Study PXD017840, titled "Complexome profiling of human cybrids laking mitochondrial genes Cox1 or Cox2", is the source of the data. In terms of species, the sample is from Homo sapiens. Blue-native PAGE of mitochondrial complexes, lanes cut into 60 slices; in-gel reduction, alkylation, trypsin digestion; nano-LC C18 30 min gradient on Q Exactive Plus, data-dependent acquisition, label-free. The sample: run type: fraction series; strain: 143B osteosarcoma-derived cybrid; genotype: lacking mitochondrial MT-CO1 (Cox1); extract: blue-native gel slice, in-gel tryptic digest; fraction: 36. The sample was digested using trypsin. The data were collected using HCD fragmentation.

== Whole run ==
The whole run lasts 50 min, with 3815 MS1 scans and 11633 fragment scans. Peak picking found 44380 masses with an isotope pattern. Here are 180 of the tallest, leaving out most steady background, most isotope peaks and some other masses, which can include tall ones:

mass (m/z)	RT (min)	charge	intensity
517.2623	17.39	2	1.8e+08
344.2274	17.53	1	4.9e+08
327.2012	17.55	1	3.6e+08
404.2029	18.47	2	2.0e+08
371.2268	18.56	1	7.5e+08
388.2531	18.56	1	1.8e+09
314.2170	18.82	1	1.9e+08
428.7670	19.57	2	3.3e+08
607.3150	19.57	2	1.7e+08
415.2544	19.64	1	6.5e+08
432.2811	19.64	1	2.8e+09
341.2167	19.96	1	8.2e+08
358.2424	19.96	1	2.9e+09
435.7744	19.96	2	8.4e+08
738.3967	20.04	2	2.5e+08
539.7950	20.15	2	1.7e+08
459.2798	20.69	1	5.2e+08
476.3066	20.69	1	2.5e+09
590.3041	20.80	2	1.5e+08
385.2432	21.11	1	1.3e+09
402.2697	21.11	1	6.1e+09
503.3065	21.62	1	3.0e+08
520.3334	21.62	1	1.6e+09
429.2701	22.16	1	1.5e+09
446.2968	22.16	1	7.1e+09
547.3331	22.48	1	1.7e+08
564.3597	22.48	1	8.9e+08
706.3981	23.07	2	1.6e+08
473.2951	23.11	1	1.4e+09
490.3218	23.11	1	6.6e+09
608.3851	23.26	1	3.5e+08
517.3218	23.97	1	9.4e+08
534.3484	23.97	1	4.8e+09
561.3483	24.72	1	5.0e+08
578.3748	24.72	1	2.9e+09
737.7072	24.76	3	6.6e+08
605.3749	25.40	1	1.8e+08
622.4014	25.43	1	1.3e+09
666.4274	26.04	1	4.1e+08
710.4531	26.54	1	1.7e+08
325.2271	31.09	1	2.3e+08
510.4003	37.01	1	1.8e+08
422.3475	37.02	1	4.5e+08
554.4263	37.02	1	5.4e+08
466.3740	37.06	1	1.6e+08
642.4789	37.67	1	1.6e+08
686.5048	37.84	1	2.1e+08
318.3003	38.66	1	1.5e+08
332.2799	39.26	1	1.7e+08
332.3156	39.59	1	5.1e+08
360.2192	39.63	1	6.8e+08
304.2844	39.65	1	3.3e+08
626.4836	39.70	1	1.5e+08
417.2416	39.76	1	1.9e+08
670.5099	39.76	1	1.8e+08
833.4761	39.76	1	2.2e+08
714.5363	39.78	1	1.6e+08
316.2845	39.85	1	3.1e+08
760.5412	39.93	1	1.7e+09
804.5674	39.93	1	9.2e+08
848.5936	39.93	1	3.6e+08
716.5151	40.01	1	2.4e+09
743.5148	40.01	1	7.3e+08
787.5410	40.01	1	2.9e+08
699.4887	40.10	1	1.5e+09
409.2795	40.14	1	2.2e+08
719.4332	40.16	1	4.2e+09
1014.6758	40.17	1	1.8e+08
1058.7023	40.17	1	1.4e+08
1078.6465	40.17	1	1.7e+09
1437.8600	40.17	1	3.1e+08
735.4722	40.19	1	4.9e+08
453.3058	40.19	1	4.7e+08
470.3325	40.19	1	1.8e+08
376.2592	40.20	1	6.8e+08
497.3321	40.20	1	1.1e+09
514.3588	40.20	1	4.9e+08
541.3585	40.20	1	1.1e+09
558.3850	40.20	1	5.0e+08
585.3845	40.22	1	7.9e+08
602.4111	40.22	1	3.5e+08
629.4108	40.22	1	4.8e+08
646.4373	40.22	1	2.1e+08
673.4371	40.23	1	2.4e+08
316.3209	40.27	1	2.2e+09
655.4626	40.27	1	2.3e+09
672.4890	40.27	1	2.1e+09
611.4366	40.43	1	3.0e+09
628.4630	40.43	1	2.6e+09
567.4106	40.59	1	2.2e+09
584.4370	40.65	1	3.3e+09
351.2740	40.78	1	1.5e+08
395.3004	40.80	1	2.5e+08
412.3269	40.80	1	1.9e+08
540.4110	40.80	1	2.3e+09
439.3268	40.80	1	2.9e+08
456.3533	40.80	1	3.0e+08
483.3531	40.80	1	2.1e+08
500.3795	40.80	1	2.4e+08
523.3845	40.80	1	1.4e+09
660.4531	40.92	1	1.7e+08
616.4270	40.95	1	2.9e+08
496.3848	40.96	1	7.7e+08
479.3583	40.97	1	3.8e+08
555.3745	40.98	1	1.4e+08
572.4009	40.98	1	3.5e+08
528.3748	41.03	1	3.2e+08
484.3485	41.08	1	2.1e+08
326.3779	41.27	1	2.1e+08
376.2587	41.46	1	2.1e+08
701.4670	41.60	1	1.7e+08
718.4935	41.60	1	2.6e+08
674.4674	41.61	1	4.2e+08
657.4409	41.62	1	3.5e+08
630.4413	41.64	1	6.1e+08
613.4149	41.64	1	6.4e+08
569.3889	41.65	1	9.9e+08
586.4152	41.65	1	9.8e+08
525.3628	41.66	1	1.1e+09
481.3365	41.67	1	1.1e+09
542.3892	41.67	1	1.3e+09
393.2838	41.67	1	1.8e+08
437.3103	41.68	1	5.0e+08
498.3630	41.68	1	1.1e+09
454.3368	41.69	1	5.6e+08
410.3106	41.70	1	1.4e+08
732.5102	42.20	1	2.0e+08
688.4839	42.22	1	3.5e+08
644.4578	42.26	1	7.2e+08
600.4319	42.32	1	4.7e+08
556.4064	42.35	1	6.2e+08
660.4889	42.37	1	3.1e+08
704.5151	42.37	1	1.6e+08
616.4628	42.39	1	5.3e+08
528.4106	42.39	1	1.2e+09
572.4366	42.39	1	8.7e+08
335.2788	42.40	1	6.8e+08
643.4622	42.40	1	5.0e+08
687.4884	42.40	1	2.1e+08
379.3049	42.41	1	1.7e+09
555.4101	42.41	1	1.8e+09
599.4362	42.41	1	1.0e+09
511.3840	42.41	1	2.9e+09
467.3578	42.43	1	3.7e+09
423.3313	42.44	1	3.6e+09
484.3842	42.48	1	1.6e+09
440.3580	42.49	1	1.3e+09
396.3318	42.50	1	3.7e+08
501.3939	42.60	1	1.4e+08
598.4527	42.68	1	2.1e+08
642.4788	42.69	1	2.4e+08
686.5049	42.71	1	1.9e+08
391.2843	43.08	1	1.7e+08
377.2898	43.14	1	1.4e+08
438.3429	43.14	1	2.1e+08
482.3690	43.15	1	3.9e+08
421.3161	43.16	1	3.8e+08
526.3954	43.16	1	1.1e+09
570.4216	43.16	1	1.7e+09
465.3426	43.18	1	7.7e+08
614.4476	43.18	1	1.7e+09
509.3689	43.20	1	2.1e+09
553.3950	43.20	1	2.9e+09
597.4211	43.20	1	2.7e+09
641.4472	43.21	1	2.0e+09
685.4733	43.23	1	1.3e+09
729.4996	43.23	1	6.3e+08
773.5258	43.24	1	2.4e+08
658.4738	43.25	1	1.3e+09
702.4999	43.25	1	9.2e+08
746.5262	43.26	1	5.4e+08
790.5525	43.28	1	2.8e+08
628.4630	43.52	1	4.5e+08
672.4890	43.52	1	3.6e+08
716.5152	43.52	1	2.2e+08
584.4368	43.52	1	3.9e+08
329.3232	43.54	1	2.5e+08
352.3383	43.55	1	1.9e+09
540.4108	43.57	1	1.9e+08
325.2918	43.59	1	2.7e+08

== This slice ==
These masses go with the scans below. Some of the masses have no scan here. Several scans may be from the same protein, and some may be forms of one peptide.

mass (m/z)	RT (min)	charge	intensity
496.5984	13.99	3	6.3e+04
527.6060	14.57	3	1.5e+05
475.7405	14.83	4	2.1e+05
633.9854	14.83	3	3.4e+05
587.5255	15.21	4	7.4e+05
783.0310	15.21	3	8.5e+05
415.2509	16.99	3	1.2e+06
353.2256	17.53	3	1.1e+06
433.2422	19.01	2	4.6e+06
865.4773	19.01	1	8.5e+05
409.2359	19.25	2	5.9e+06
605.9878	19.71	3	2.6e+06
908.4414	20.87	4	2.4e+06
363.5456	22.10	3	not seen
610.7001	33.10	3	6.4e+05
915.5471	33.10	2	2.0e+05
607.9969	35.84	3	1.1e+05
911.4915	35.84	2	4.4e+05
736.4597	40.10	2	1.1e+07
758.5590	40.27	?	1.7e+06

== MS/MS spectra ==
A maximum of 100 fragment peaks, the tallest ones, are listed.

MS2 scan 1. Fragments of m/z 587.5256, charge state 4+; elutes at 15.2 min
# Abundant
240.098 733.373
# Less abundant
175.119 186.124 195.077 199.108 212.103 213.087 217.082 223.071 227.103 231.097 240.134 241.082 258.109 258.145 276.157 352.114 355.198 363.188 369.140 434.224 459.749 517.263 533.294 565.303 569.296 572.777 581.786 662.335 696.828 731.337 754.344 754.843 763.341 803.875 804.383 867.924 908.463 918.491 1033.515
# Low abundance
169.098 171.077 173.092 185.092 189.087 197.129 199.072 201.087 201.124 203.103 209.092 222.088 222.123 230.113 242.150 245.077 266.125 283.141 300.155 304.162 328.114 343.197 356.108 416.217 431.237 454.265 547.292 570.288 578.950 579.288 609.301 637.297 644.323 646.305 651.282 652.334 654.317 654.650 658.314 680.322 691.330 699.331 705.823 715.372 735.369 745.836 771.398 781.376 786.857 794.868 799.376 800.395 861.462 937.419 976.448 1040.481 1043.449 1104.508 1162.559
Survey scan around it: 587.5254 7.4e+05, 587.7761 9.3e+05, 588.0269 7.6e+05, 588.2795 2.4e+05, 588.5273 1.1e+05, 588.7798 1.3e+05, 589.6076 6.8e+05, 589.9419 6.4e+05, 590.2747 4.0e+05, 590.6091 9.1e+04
Fragment assignments:
276.157 y2 +EK
363.188 y3 +S
434.224 y4 +A
533.294 y5 +V
662.335 y6 +E
733.373 y7 +A
861.462 y8 +K
431.237 y8 2+
918.491 y9 +G
459.749 y9 2+
1033.515 y10 +D
517.263 y10 2+
1162.559 y11 +E
581.786 y11 2+
646.305 y12 2+ +E
696.828 y13 2+ +T
754.344 y14 2+ +D
803.875 y15 2+ +V
867.924 y16 2+ +K
578.950 y16 3+
654.317 y18 3+ +PE
258.109 b2 +EQ
258.145 y2-H2O
173.092 y3-H2O 2+
416.217 y4-H2O
644.323 y6-H2O
572.777 y11-H2O 2+
637.297 y12-H2O 2+
794.868 y15-H2O 2+
240.098 b2-H2O
241.082 b2-NH3
369.140 b3-H2O
937.419 b8-H2O
230.113 a2
186.124 GK internal
189.087 DT-CO internal
199.072 DT-H2O internal
199.108 EP-CO internal
201.087 AE internal
203.103 TE-CO internal
209.092 EP-H2O internal
213.087 TE-H2O internal
217.082 DT internal
227.103 EP internal
231.097 TE internal
245.077 ED internal
300.155 AEV internal
343.197 KVD internal
355.198 PEK internal
454.265 PEKV internal
569.296 PEKVD internal
579.288 y16 3+ isotope
654.650 y18 3+ isotope
754.843 y14 2+ isotope
804.383 y15 2+ isotope
Interpretation: EQEPEKVDTEEDGKAEVASEK
Confidence in the match: secure
Next best: nothing close

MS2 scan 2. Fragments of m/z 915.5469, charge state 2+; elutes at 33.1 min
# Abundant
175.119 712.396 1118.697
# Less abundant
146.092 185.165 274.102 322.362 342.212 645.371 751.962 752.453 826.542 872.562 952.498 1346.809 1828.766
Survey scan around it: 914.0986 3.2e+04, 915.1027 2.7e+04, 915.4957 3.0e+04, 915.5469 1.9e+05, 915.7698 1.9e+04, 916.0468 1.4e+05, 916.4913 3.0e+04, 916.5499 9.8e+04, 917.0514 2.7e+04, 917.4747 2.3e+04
Fragment assignments:
175.119 y1 +R
872.562 y8
1118.697 y10 +FV
1346.809 y12 +LD
751.962 y13 2+ +R
712.396 b6
342.212 y3-NH3
185.165 a2
Interpretation: VLDRLDFVLTSLVALR
Confidence in the match: probable
Next best: nothing close

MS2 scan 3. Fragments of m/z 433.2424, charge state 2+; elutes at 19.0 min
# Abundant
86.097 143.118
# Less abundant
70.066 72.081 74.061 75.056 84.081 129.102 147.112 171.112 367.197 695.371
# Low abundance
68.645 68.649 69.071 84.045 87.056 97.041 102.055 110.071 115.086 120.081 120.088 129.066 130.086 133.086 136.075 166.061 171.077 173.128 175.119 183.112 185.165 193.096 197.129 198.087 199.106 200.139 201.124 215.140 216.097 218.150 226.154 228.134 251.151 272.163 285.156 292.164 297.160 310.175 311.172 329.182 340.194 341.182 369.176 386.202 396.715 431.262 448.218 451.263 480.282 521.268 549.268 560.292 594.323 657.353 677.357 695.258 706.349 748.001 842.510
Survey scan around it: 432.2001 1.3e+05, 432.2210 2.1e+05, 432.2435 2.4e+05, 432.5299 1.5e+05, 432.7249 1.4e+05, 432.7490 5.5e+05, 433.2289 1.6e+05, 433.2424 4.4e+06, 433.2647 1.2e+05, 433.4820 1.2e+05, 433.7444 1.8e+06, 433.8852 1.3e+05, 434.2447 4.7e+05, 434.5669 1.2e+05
Fragment assignments:
147.112 y1 +K
310.175 y2 +Y
367.197 y3 +G
480.282 y4 +L
594.323 y5 +N
695.371 y6 +T
171.112 b2 +GI
272.163 b3 +T
386.202 b4 +N
129.102 y1-H2O
130.086 y1-NH3
292.164 y2-H2O
677.357 y6-H2O
369.176 b4-NH3
143.118 a2
197.129 IT-H2O internal
198.087 TN-H2O internal
200.139 NL-CO internal
215.140 IT internal
216.097 TN internal
228.134 NL internal
285.156 NLG internal
311.172 ITN-H2O internal
329.182 ITN internal
448.218 NLGY internal
74.061 imm(T)
84.081 imm(K-NH3)
86.097 imm(L/I)
87.056 imm(N)
136.075 imm(Y)
Interpretation: GITNLGYK
Confidence in the match: secure
Next best: nothing close

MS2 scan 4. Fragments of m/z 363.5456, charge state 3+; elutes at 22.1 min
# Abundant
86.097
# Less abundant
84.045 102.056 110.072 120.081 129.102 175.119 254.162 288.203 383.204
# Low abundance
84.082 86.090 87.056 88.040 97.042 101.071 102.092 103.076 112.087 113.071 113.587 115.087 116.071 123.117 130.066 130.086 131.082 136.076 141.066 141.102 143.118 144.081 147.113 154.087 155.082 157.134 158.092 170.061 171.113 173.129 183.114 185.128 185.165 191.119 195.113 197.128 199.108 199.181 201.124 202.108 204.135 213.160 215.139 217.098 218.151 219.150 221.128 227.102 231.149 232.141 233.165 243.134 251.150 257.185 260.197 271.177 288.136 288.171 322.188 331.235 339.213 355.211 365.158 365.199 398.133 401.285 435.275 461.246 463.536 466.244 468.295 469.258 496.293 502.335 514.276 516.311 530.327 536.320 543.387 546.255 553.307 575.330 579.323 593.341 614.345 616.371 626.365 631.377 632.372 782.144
Fragment assignments:
175.119 y1 +R
288.203 y2 +L
435.275 y3 +F
536.320 y4 +T
593.341 y5 +G
254.162 b2 +RP
383.204 b3 +E
496.293 b4 +I
553.307 b5 +G
158.092 y1-NH3
271.177 y2-NH3
575.330 y5-H2O
288.171 y5-H2O 2+
355.211 a3
468.295 a4
143.118 IG-CO internal
171.113 IG internal
199.108 PE-CO internal
215.139 EI-CO internal
227.102 PE internal
243.134 EI internal
84.045 imm(E-H2O)
86.097 imm(L/I)
102.056 imm(E)
112.087 imm(R-NH3)
120.081 imm(F)
Interpretation: RPEIGTFLR
Confidence in the match: secure
Next best: nothing close

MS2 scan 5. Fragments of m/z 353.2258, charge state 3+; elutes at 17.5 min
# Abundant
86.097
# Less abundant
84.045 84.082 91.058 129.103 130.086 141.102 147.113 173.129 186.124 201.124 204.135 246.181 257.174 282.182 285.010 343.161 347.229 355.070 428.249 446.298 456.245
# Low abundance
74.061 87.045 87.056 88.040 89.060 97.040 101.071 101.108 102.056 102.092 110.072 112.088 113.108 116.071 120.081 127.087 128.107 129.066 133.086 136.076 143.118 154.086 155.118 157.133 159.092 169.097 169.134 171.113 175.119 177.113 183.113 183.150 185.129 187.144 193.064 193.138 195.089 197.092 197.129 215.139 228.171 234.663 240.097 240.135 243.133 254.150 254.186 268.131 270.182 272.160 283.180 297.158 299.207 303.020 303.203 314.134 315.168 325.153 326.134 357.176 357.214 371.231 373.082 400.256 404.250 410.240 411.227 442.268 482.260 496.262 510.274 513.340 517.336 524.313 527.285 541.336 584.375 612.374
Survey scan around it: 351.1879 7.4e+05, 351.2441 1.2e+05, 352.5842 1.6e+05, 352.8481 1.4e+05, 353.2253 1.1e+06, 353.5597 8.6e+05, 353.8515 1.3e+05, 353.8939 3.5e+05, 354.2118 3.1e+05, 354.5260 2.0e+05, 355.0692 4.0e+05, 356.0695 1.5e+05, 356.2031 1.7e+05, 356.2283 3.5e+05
Fragment assignments:
147.113 y1 +K
74.061 y1 2+
246.181 y2 +V
347.229 y3 +T
446.298 y4 +V
517.336 y5 +A
171.113 b1 +[+57.0215]-I
299.207 b2 +K
428.249 b3 +E
541.336 b4 +I
612.374 b5 +A
129.103 y1-H2O
130.086 y1-NH3
228.171 y2-H2O
215.139 y4-NH3 2+
371.231 y7-H2O 2+
282.182 b2-NH3
141.102 b2-H2O 2+
410.240 b3-H2O
411.227 b3-NH3
524.313 b4-NH3
143.118 a1
400.256 a3
513.340 a4
584.375 a5
157.133 IA-CO internal
173.129 VT-CO internal
183.113 VT-H2O internal
185.129 IA internal
201.124 VT internal
243.133 EI internal
254.150 AVT-H2O internal
272.160 AVT internal
442.268 KEIA internal
84.045 imm(E-H2O)
84.082 imm(K-NH3)
86.097 imm(L/I)
101.108 imm(K)
102.056 imm(E)
Interpretation: [+57.0215]-IKEIAVTVK
Confidence in the match: favoured
Next best: IK[+57.0215]EIAVTVK (outside chance)

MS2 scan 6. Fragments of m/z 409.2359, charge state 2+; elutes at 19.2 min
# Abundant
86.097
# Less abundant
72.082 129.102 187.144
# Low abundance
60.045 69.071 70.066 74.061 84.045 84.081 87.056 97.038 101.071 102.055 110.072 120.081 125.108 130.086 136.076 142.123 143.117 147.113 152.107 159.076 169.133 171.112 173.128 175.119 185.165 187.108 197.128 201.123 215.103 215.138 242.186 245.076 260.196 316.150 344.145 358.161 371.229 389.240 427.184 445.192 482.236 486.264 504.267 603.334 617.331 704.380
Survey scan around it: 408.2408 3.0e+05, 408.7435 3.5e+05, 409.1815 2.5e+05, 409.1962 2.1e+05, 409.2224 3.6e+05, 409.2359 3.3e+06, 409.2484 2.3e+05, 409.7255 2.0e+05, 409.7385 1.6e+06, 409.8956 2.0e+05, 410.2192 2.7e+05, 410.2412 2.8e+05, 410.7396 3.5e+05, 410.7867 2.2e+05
Fragment assignments:
147.113 y1 +K
260.196 y2 +L
389.240 y3 +E
504.267 y4 +D
603.334 y5 +V
704.380 y6 +T
215.138 b2 +IT
129.102 y1-H2O
130.086 y1-NH3
242.186 y2-H2O
371.229 y3-H2O
197.128 b2-H2O
187.144 a2
173.128 TV-CO internal
187.108 VD-CO internal
201.123 TV internal
215.103 VD internal
245.076 DE internal
316.150 TVD internal
344.145 VDE internal
358.161 DEL internal
445.192 TVDE internal
72.082 imm(V)
74.061 imm(T)
84.045 imm(E-H2O)
84.081 imm(K-NH3)
86.097 imm(L/I)
102.055 imm(E)
Interpretation: ITVDELK
Confidence in the match: secure
Next best: nothing close

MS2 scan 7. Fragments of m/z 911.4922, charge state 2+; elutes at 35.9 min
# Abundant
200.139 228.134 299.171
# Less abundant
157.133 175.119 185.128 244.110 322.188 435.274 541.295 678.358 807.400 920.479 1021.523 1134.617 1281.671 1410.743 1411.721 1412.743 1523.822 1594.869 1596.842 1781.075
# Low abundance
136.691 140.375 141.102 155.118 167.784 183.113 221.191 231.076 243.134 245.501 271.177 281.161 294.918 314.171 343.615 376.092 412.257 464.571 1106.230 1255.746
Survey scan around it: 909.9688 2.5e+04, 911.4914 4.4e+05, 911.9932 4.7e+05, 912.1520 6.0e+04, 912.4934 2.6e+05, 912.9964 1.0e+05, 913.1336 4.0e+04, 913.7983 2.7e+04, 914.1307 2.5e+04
Fragment assignments:
175.119 y1 +R
322.188 y2 +F
435.274 y3 +I
678.358 y5 +NE
807.400 y6 +E
920.479 y7 +L
1021.523 y8 +T
1134.617 y9 +L
1281.671 y10 +F
1410.743 y11 +E
1523.822 y12 +I
1594.869 y13 +A
228.134 b2 +NI
299.171 b3 +A
412.257 b4 +I
541.295 b5 +E
281.161 b3-H2O
200.139 a2
271.177 a3
157.133 IA-CO internal
185.128 IA internal
243.134 IE internal
314.171 AIE internal
Interpretation: NIAIEFLTLENEIFR
Confidence in the match: secure
Next best: nothing close

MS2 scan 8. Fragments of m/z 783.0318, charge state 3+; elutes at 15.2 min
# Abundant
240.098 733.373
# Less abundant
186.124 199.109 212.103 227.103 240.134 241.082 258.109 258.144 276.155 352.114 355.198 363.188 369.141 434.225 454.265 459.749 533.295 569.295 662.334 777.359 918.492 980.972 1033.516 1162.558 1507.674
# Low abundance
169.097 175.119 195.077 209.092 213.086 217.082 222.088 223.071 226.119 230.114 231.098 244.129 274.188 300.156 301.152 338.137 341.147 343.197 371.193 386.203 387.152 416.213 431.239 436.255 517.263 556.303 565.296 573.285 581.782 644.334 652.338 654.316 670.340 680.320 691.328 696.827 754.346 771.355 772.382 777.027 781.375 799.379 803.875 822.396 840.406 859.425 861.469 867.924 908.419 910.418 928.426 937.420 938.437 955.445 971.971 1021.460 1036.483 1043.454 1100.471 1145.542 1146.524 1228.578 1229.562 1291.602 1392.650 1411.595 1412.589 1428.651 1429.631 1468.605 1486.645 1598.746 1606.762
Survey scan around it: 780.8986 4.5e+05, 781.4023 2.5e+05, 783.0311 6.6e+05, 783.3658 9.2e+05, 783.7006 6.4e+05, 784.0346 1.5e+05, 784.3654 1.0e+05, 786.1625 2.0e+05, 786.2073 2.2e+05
The same neutral mass as scan 1, at another charge and at about the same time. Recurring here: that scan's y10 2+, y11, y11 2+, y13 2+, y14 2+, y15 2+, y16 2+ and y18 3+.
Fragment assignments:
276.155 y2 +EK
363.188 y3 +S
434.225 y4 +A
533.295 y5 +V
662.334 y6 +E
733.373 y7 +A
861.469 y8 +K
431.239 y8 2+
918.492 y9 +G
459.749 y9 2+
1033.516 y10 +D
517.263 y10 2+
1162.558 y11 +E
581.782 y11 2+
1291.602 y12 +E
1392.650 y13 +T
696.827 y13 2+
1507.674 y14 +D
754.346 y14 2+
1606.762 y15 +V
803.875 y15 2+
867.924 y16 2+ +K
980.972 y18 2+ +PE
654.316 y18 3+
258.109 b2 +EQ
387.152 b3 +E
840.406 b7
955.445 b8 +D
1036.483 b19 2+
258.144 y2-H2O
416.213 y4-H2O
644.334 y6-H2O
1145.542 y11-NH3
971.971 y18-H2O 2+
240.098 b2-H2O
241.082 b2-NH3
369.141 b3-H2O
822.396 b7-H2O
937.420 b8-H2O
1411.595 b12-H2O
1412.589 b12-NH3
1468.605 b13-H2O
230.114 a2
777.027 p-H2O 3+
777.359 p-NH3 3+
186.124 GK internal
199.109 EP-CO internal
209.092 EP-H2O internal
213.086 TE-H2O internal
217.082 DT internal
227.103 EP internal
231.098 TE internal
300.156 AEV internal
301.152 DGK internal
343.197 KVD internal
355.198 PEK internal
371.193 AEVA internal
386.203 GKAE internal
454.265 PEKV internal
569.295 PEKVD internal
670.340 PEKVDT internal
Interpretation: EQEPEKVDTEEDGKAEVASEK
Confidence in the match: secure
Next best: nothing close

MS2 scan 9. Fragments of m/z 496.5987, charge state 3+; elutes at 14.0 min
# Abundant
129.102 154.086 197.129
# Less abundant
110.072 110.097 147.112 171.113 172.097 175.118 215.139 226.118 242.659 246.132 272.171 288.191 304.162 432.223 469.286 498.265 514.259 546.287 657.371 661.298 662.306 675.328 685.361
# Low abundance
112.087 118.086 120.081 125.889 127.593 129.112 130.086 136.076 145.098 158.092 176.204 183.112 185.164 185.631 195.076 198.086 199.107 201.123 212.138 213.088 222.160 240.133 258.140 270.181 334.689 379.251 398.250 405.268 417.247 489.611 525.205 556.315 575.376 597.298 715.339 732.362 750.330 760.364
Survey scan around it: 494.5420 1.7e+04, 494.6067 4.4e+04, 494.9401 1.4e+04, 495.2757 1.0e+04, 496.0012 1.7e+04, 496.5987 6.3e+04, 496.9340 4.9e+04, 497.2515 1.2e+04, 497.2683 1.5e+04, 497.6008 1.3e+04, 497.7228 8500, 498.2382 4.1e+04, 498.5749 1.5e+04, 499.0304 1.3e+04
Fragment assignments:
175.118 y1 +R
304.162 y2 +E
417.247 y3 +I
546.287 y4 +E
675.328 y5 +E
398.250 b3 +RQI
469.286 b4 +A
556.315 b5 +S
685.361 b6 +E
158.092 y1-NH3
129.112 a1
112.087 imm(R-NH3)
Interpretation: RQIASEKEEIER
Confidence in the match: secure
Next best: nothing close

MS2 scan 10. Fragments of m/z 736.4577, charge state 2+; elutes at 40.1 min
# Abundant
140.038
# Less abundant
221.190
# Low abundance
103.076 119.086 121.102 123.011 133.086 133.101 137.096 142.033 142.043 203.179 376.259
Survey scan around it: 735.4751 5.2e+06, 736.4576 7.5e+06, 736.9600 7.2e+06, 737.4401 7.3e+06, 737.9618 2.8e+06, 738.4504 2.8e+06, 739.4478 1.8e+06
Fragment assignments: none
Interpretation: no reliable match

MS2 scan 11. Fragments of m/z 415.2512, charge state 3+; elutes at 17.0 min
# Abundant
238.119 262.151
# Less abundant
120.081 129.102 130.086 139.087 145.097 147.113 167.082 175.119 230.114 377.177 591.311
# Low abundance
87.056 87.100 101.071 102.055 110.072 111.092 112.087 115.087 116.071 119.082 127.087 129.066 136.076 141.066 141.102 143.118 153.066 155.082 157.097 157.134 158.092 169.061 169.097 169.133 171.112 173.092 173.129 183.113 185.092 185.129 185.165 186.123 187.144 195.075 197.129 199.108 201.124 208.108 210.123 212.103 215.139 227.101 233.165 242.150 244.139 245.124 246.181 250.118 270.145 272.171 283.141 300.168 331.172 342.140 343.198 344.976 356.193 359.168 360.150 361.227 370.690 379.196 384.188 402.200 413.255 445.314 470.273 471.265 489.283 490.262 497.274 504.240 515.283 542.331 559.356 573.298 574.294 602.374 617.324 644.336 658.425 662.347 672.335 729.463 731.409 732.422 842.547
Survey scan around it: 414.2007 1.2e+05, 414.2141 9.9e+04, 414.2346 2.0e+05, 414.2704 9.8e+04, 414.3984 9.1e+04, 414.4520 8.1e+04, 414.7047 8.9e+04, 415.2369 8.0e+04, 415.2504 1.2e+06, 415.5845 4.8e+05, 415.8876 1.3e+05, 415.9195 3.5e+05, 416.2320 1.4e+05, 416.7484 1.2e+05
Fragment assignments:
147.113 y1 +K
445.314 y3 +K[+57.0215]I
559.356 y4 +N
658.425 y5 +V
729.463 y6 +A
842.547 y7 +L
173.092 b2 +TA
402.200 b4 +TQ
515.283 b5 +L
129.102 y1-H2O
130.086 y1-NH3
542.331 y4-NH3
155.082 b2-H2O
384.188 b4-H2O
497.274 b5-H2O
145.097 a2
87.056 imm(N)
101.071 imm(Q)
Interpretation: TATQLAVNK[+57.0215]IK
Confidence in the match: uncertain
Next best: nothing close

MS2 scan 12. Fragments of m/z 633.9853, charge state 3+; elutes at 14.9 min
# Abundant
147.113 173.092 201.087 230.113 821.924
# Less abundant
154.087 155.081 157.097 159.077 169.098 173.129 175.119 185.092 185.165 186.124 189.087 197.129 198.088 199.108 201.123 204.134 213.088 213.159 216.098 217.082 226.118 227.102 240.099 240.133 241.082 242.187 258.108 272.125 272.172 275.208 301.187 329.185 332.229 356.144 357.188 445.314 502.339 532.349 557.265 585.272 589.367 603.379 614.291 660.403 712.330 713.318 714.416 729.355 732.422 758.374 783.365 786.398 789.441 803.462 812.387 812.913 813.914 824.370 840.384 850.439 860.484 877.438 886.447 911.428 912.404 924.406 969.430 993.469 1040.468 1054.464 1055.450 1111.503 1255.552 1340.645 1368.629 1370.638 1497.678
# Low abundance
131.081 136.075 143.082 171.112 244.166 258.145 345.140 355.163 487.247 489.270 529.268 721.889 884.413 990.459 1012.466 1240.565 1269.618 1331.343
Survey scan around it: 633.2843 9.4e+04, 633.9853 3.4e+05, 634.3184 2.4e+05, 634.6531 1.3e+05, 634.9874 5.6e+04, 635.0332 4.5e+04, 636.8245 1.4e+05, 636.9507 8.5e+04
Fragment assignments:
147.113 y1 +K
275.208 y2 +K
445.314 y4 +GL
532.349 y5 +S
603.379 y6 +A
732.422 y7 +E
803.462 y8 +A
721.889 y13 2+
786.398 y14 2+ +E
821.924 y15 2+ +A
886.447 y16 2+ +E
258.108 b2 +[+57.0215]-AE
614.291 b5 +AER
840.384 b7 +PE
969.430 b8 +E
714.416 y7-H2O
812.913 y15-H2O 2+
240.099 b2-H2O
230.113 a2
812.387 a7
198.088 ASG-H2O internal
216.098 ASG internal
240.133 SGL-H2O internal
258.145 SGL internal
272.125 AEA internal
329.185 ASGL internal
345.140 EASG internal
356.144 PEE internal
357.188 AER internal
Interpretation: [+57.0215]-AEAERPEEQAEASGLKK
Confidence in the match: uncertain
Next best: AE[+57.0215]AERPEEQAEASGLKK (outside chance); AEAERPEEQAEASGLKK[+57.0215] (outside chance); AEAERPEEQAEASGLK[+57.0215]K (outside chance)

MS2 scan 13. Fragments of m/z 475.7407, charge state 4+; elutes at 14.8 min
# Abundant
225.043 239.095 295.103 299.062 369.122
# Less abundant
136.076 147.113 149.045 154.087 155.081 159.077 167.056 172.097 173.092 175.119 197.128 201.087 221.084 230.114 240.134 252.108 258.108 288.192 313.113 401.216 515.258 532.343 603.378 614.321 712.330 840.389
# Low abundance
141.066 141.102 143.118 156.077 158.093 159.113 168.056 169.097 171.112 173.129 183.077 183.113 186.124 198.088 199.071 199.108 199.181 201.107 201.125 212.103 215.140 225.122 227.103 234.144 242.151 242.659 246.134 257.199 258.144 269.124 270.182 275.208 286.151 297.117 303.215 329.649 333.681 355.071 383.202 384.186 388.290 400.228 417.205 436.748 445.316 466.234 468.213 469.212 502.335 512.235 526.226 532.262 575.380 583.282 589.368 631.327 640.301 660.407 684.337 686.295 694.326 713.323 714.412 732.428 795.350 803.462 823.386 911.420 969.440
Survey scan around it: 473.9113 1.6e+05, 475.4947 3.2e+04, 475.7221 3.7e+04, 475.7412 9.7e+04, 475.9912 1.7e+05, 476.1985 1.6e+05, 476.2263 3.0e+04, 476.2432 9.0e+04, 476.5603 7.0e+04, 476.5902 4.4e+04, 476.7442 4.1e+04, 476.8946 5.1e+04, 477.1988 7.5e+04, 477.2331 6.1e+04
Fragment assignments:
147.113 y1 +K
275.208 y2 +K
388.290 y3 +L
445.316 y4 +G
532.343 y5 +S
603.378 y6 +A
732.428 y7 +E
803.462 y8 +A
258.108 b2 +[+57.0215]-AE
840.389 b7
969.440 b8 +E
257.199 y2-H2O
714.412 y7-H2O
694.326 b6-NH3
230.114 a2
Interpretation: [+57.0215]-AEAERPEEQAEASGLKK
Confidence in the match: outside chance
Next best: AEAE[+57.0215]RPEEQAEASGLKK (outside chance); AEAERPE[+57.0215]EQAEASGLKK (outside chance)

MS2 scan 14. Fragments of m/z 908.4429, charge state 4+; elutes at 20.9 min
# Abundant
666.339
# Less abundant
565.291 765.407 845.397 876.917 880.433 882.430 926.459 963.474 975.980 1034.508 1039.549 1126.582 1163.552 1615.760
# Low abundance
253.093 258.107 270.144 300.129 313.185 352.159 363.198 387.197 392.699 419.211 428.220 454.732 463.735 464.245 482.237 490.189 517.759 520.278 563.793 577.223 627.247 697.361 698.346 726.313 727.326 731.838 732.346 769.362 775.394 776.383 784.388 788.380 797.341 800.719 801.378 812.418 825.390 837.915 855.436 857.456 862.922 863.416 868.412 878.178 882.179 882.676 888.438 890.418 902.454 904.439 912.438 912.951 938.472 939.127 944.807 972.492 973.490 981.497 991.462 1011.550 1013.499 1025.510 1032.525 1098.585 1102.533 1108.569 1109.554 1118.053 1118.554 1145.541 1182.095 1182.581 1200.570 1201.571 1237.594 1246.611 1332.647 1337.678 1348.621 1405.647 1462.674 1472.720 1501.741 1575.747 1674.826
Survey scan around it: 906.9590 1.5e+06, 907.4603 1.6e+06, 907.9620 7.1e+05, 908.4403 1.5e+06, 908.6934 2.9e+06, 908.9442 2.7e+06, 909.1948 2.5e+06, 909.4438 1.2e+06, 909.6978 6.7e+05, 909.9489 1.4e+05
Fragment assignments: none
Interpretation: unidentified

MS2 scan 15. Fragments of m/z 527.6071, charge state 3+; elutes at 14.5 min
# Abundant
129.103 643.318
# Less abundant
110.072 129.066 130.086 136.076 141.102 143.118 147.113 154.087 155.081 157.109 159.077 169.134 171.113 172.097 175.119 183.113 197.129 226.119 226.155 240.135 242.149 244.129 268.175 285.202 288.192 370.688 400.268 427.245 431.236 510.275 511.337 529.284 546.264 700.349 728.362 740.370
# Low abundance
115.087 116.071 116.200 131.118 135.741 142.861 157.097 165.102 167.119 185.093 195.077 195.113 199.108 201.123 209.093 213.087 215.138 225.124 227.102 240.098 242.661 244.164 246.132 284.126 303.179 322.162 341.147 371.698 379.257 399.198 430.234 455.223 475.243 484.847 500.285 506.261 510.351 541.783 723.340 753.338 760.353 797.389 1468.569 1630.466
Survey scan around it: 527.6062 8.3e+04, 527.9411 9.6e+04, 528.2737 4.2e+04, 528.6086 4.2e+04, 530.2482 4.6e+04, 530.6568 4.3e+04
Fragment assignments: none
Interpretation: no confident match

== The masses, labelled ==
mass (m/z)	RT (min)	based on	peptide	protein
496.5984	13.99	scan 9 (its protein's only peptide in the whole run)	RQIASEKEEIER	RALBP1 (rests on one peptide)
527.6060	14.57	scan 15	unknown	-
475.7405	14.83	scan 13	[+57.0215]-AEAERPEEQAEASGLKK (only a guess)	AKAP12, if the peptide is right
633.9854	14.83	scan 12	[+57.0215]-AEAERPEEQAEASGLKK (only a guess)	AKAP12, if the peptide is right
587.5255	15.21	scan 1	EQEPEKVDTEEDGKAEVASEK	AKAP12
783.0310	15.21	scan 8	EQEPEKVDTEEDGKAEVASEK	AKAP12
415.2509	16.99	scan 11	TATQLAVNK[+57.0215]IK (only a guess)	CCT7, if the peptide is right
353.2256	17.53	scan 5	[+57.0215]-IKEIAVTVK (site uncertain)	CCT7
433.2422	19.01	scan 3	GITNLGYK	AASS
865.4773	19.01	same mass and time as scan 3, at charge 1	GITNLGYK	AASS
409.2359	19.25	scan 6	ITVDELK	FKBP10 (or a close relative)
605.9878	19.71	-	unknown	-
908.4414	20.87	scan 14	unknown	-
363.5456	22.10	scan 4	RPEIGTFLR	TMEM245
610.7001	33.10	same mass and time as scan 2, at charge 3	VLDRLDFVLTSLVALR	RMDN3
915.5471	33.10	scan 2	VLDRLDFVLTSLVALR	RMDN3
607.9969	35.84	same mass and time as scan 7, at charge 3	NIAIEFLTLENEIFR	SMC4
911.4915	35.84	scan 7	NIAIEFLTLENEIFR	SMC4
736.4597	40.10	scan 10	unknown	-
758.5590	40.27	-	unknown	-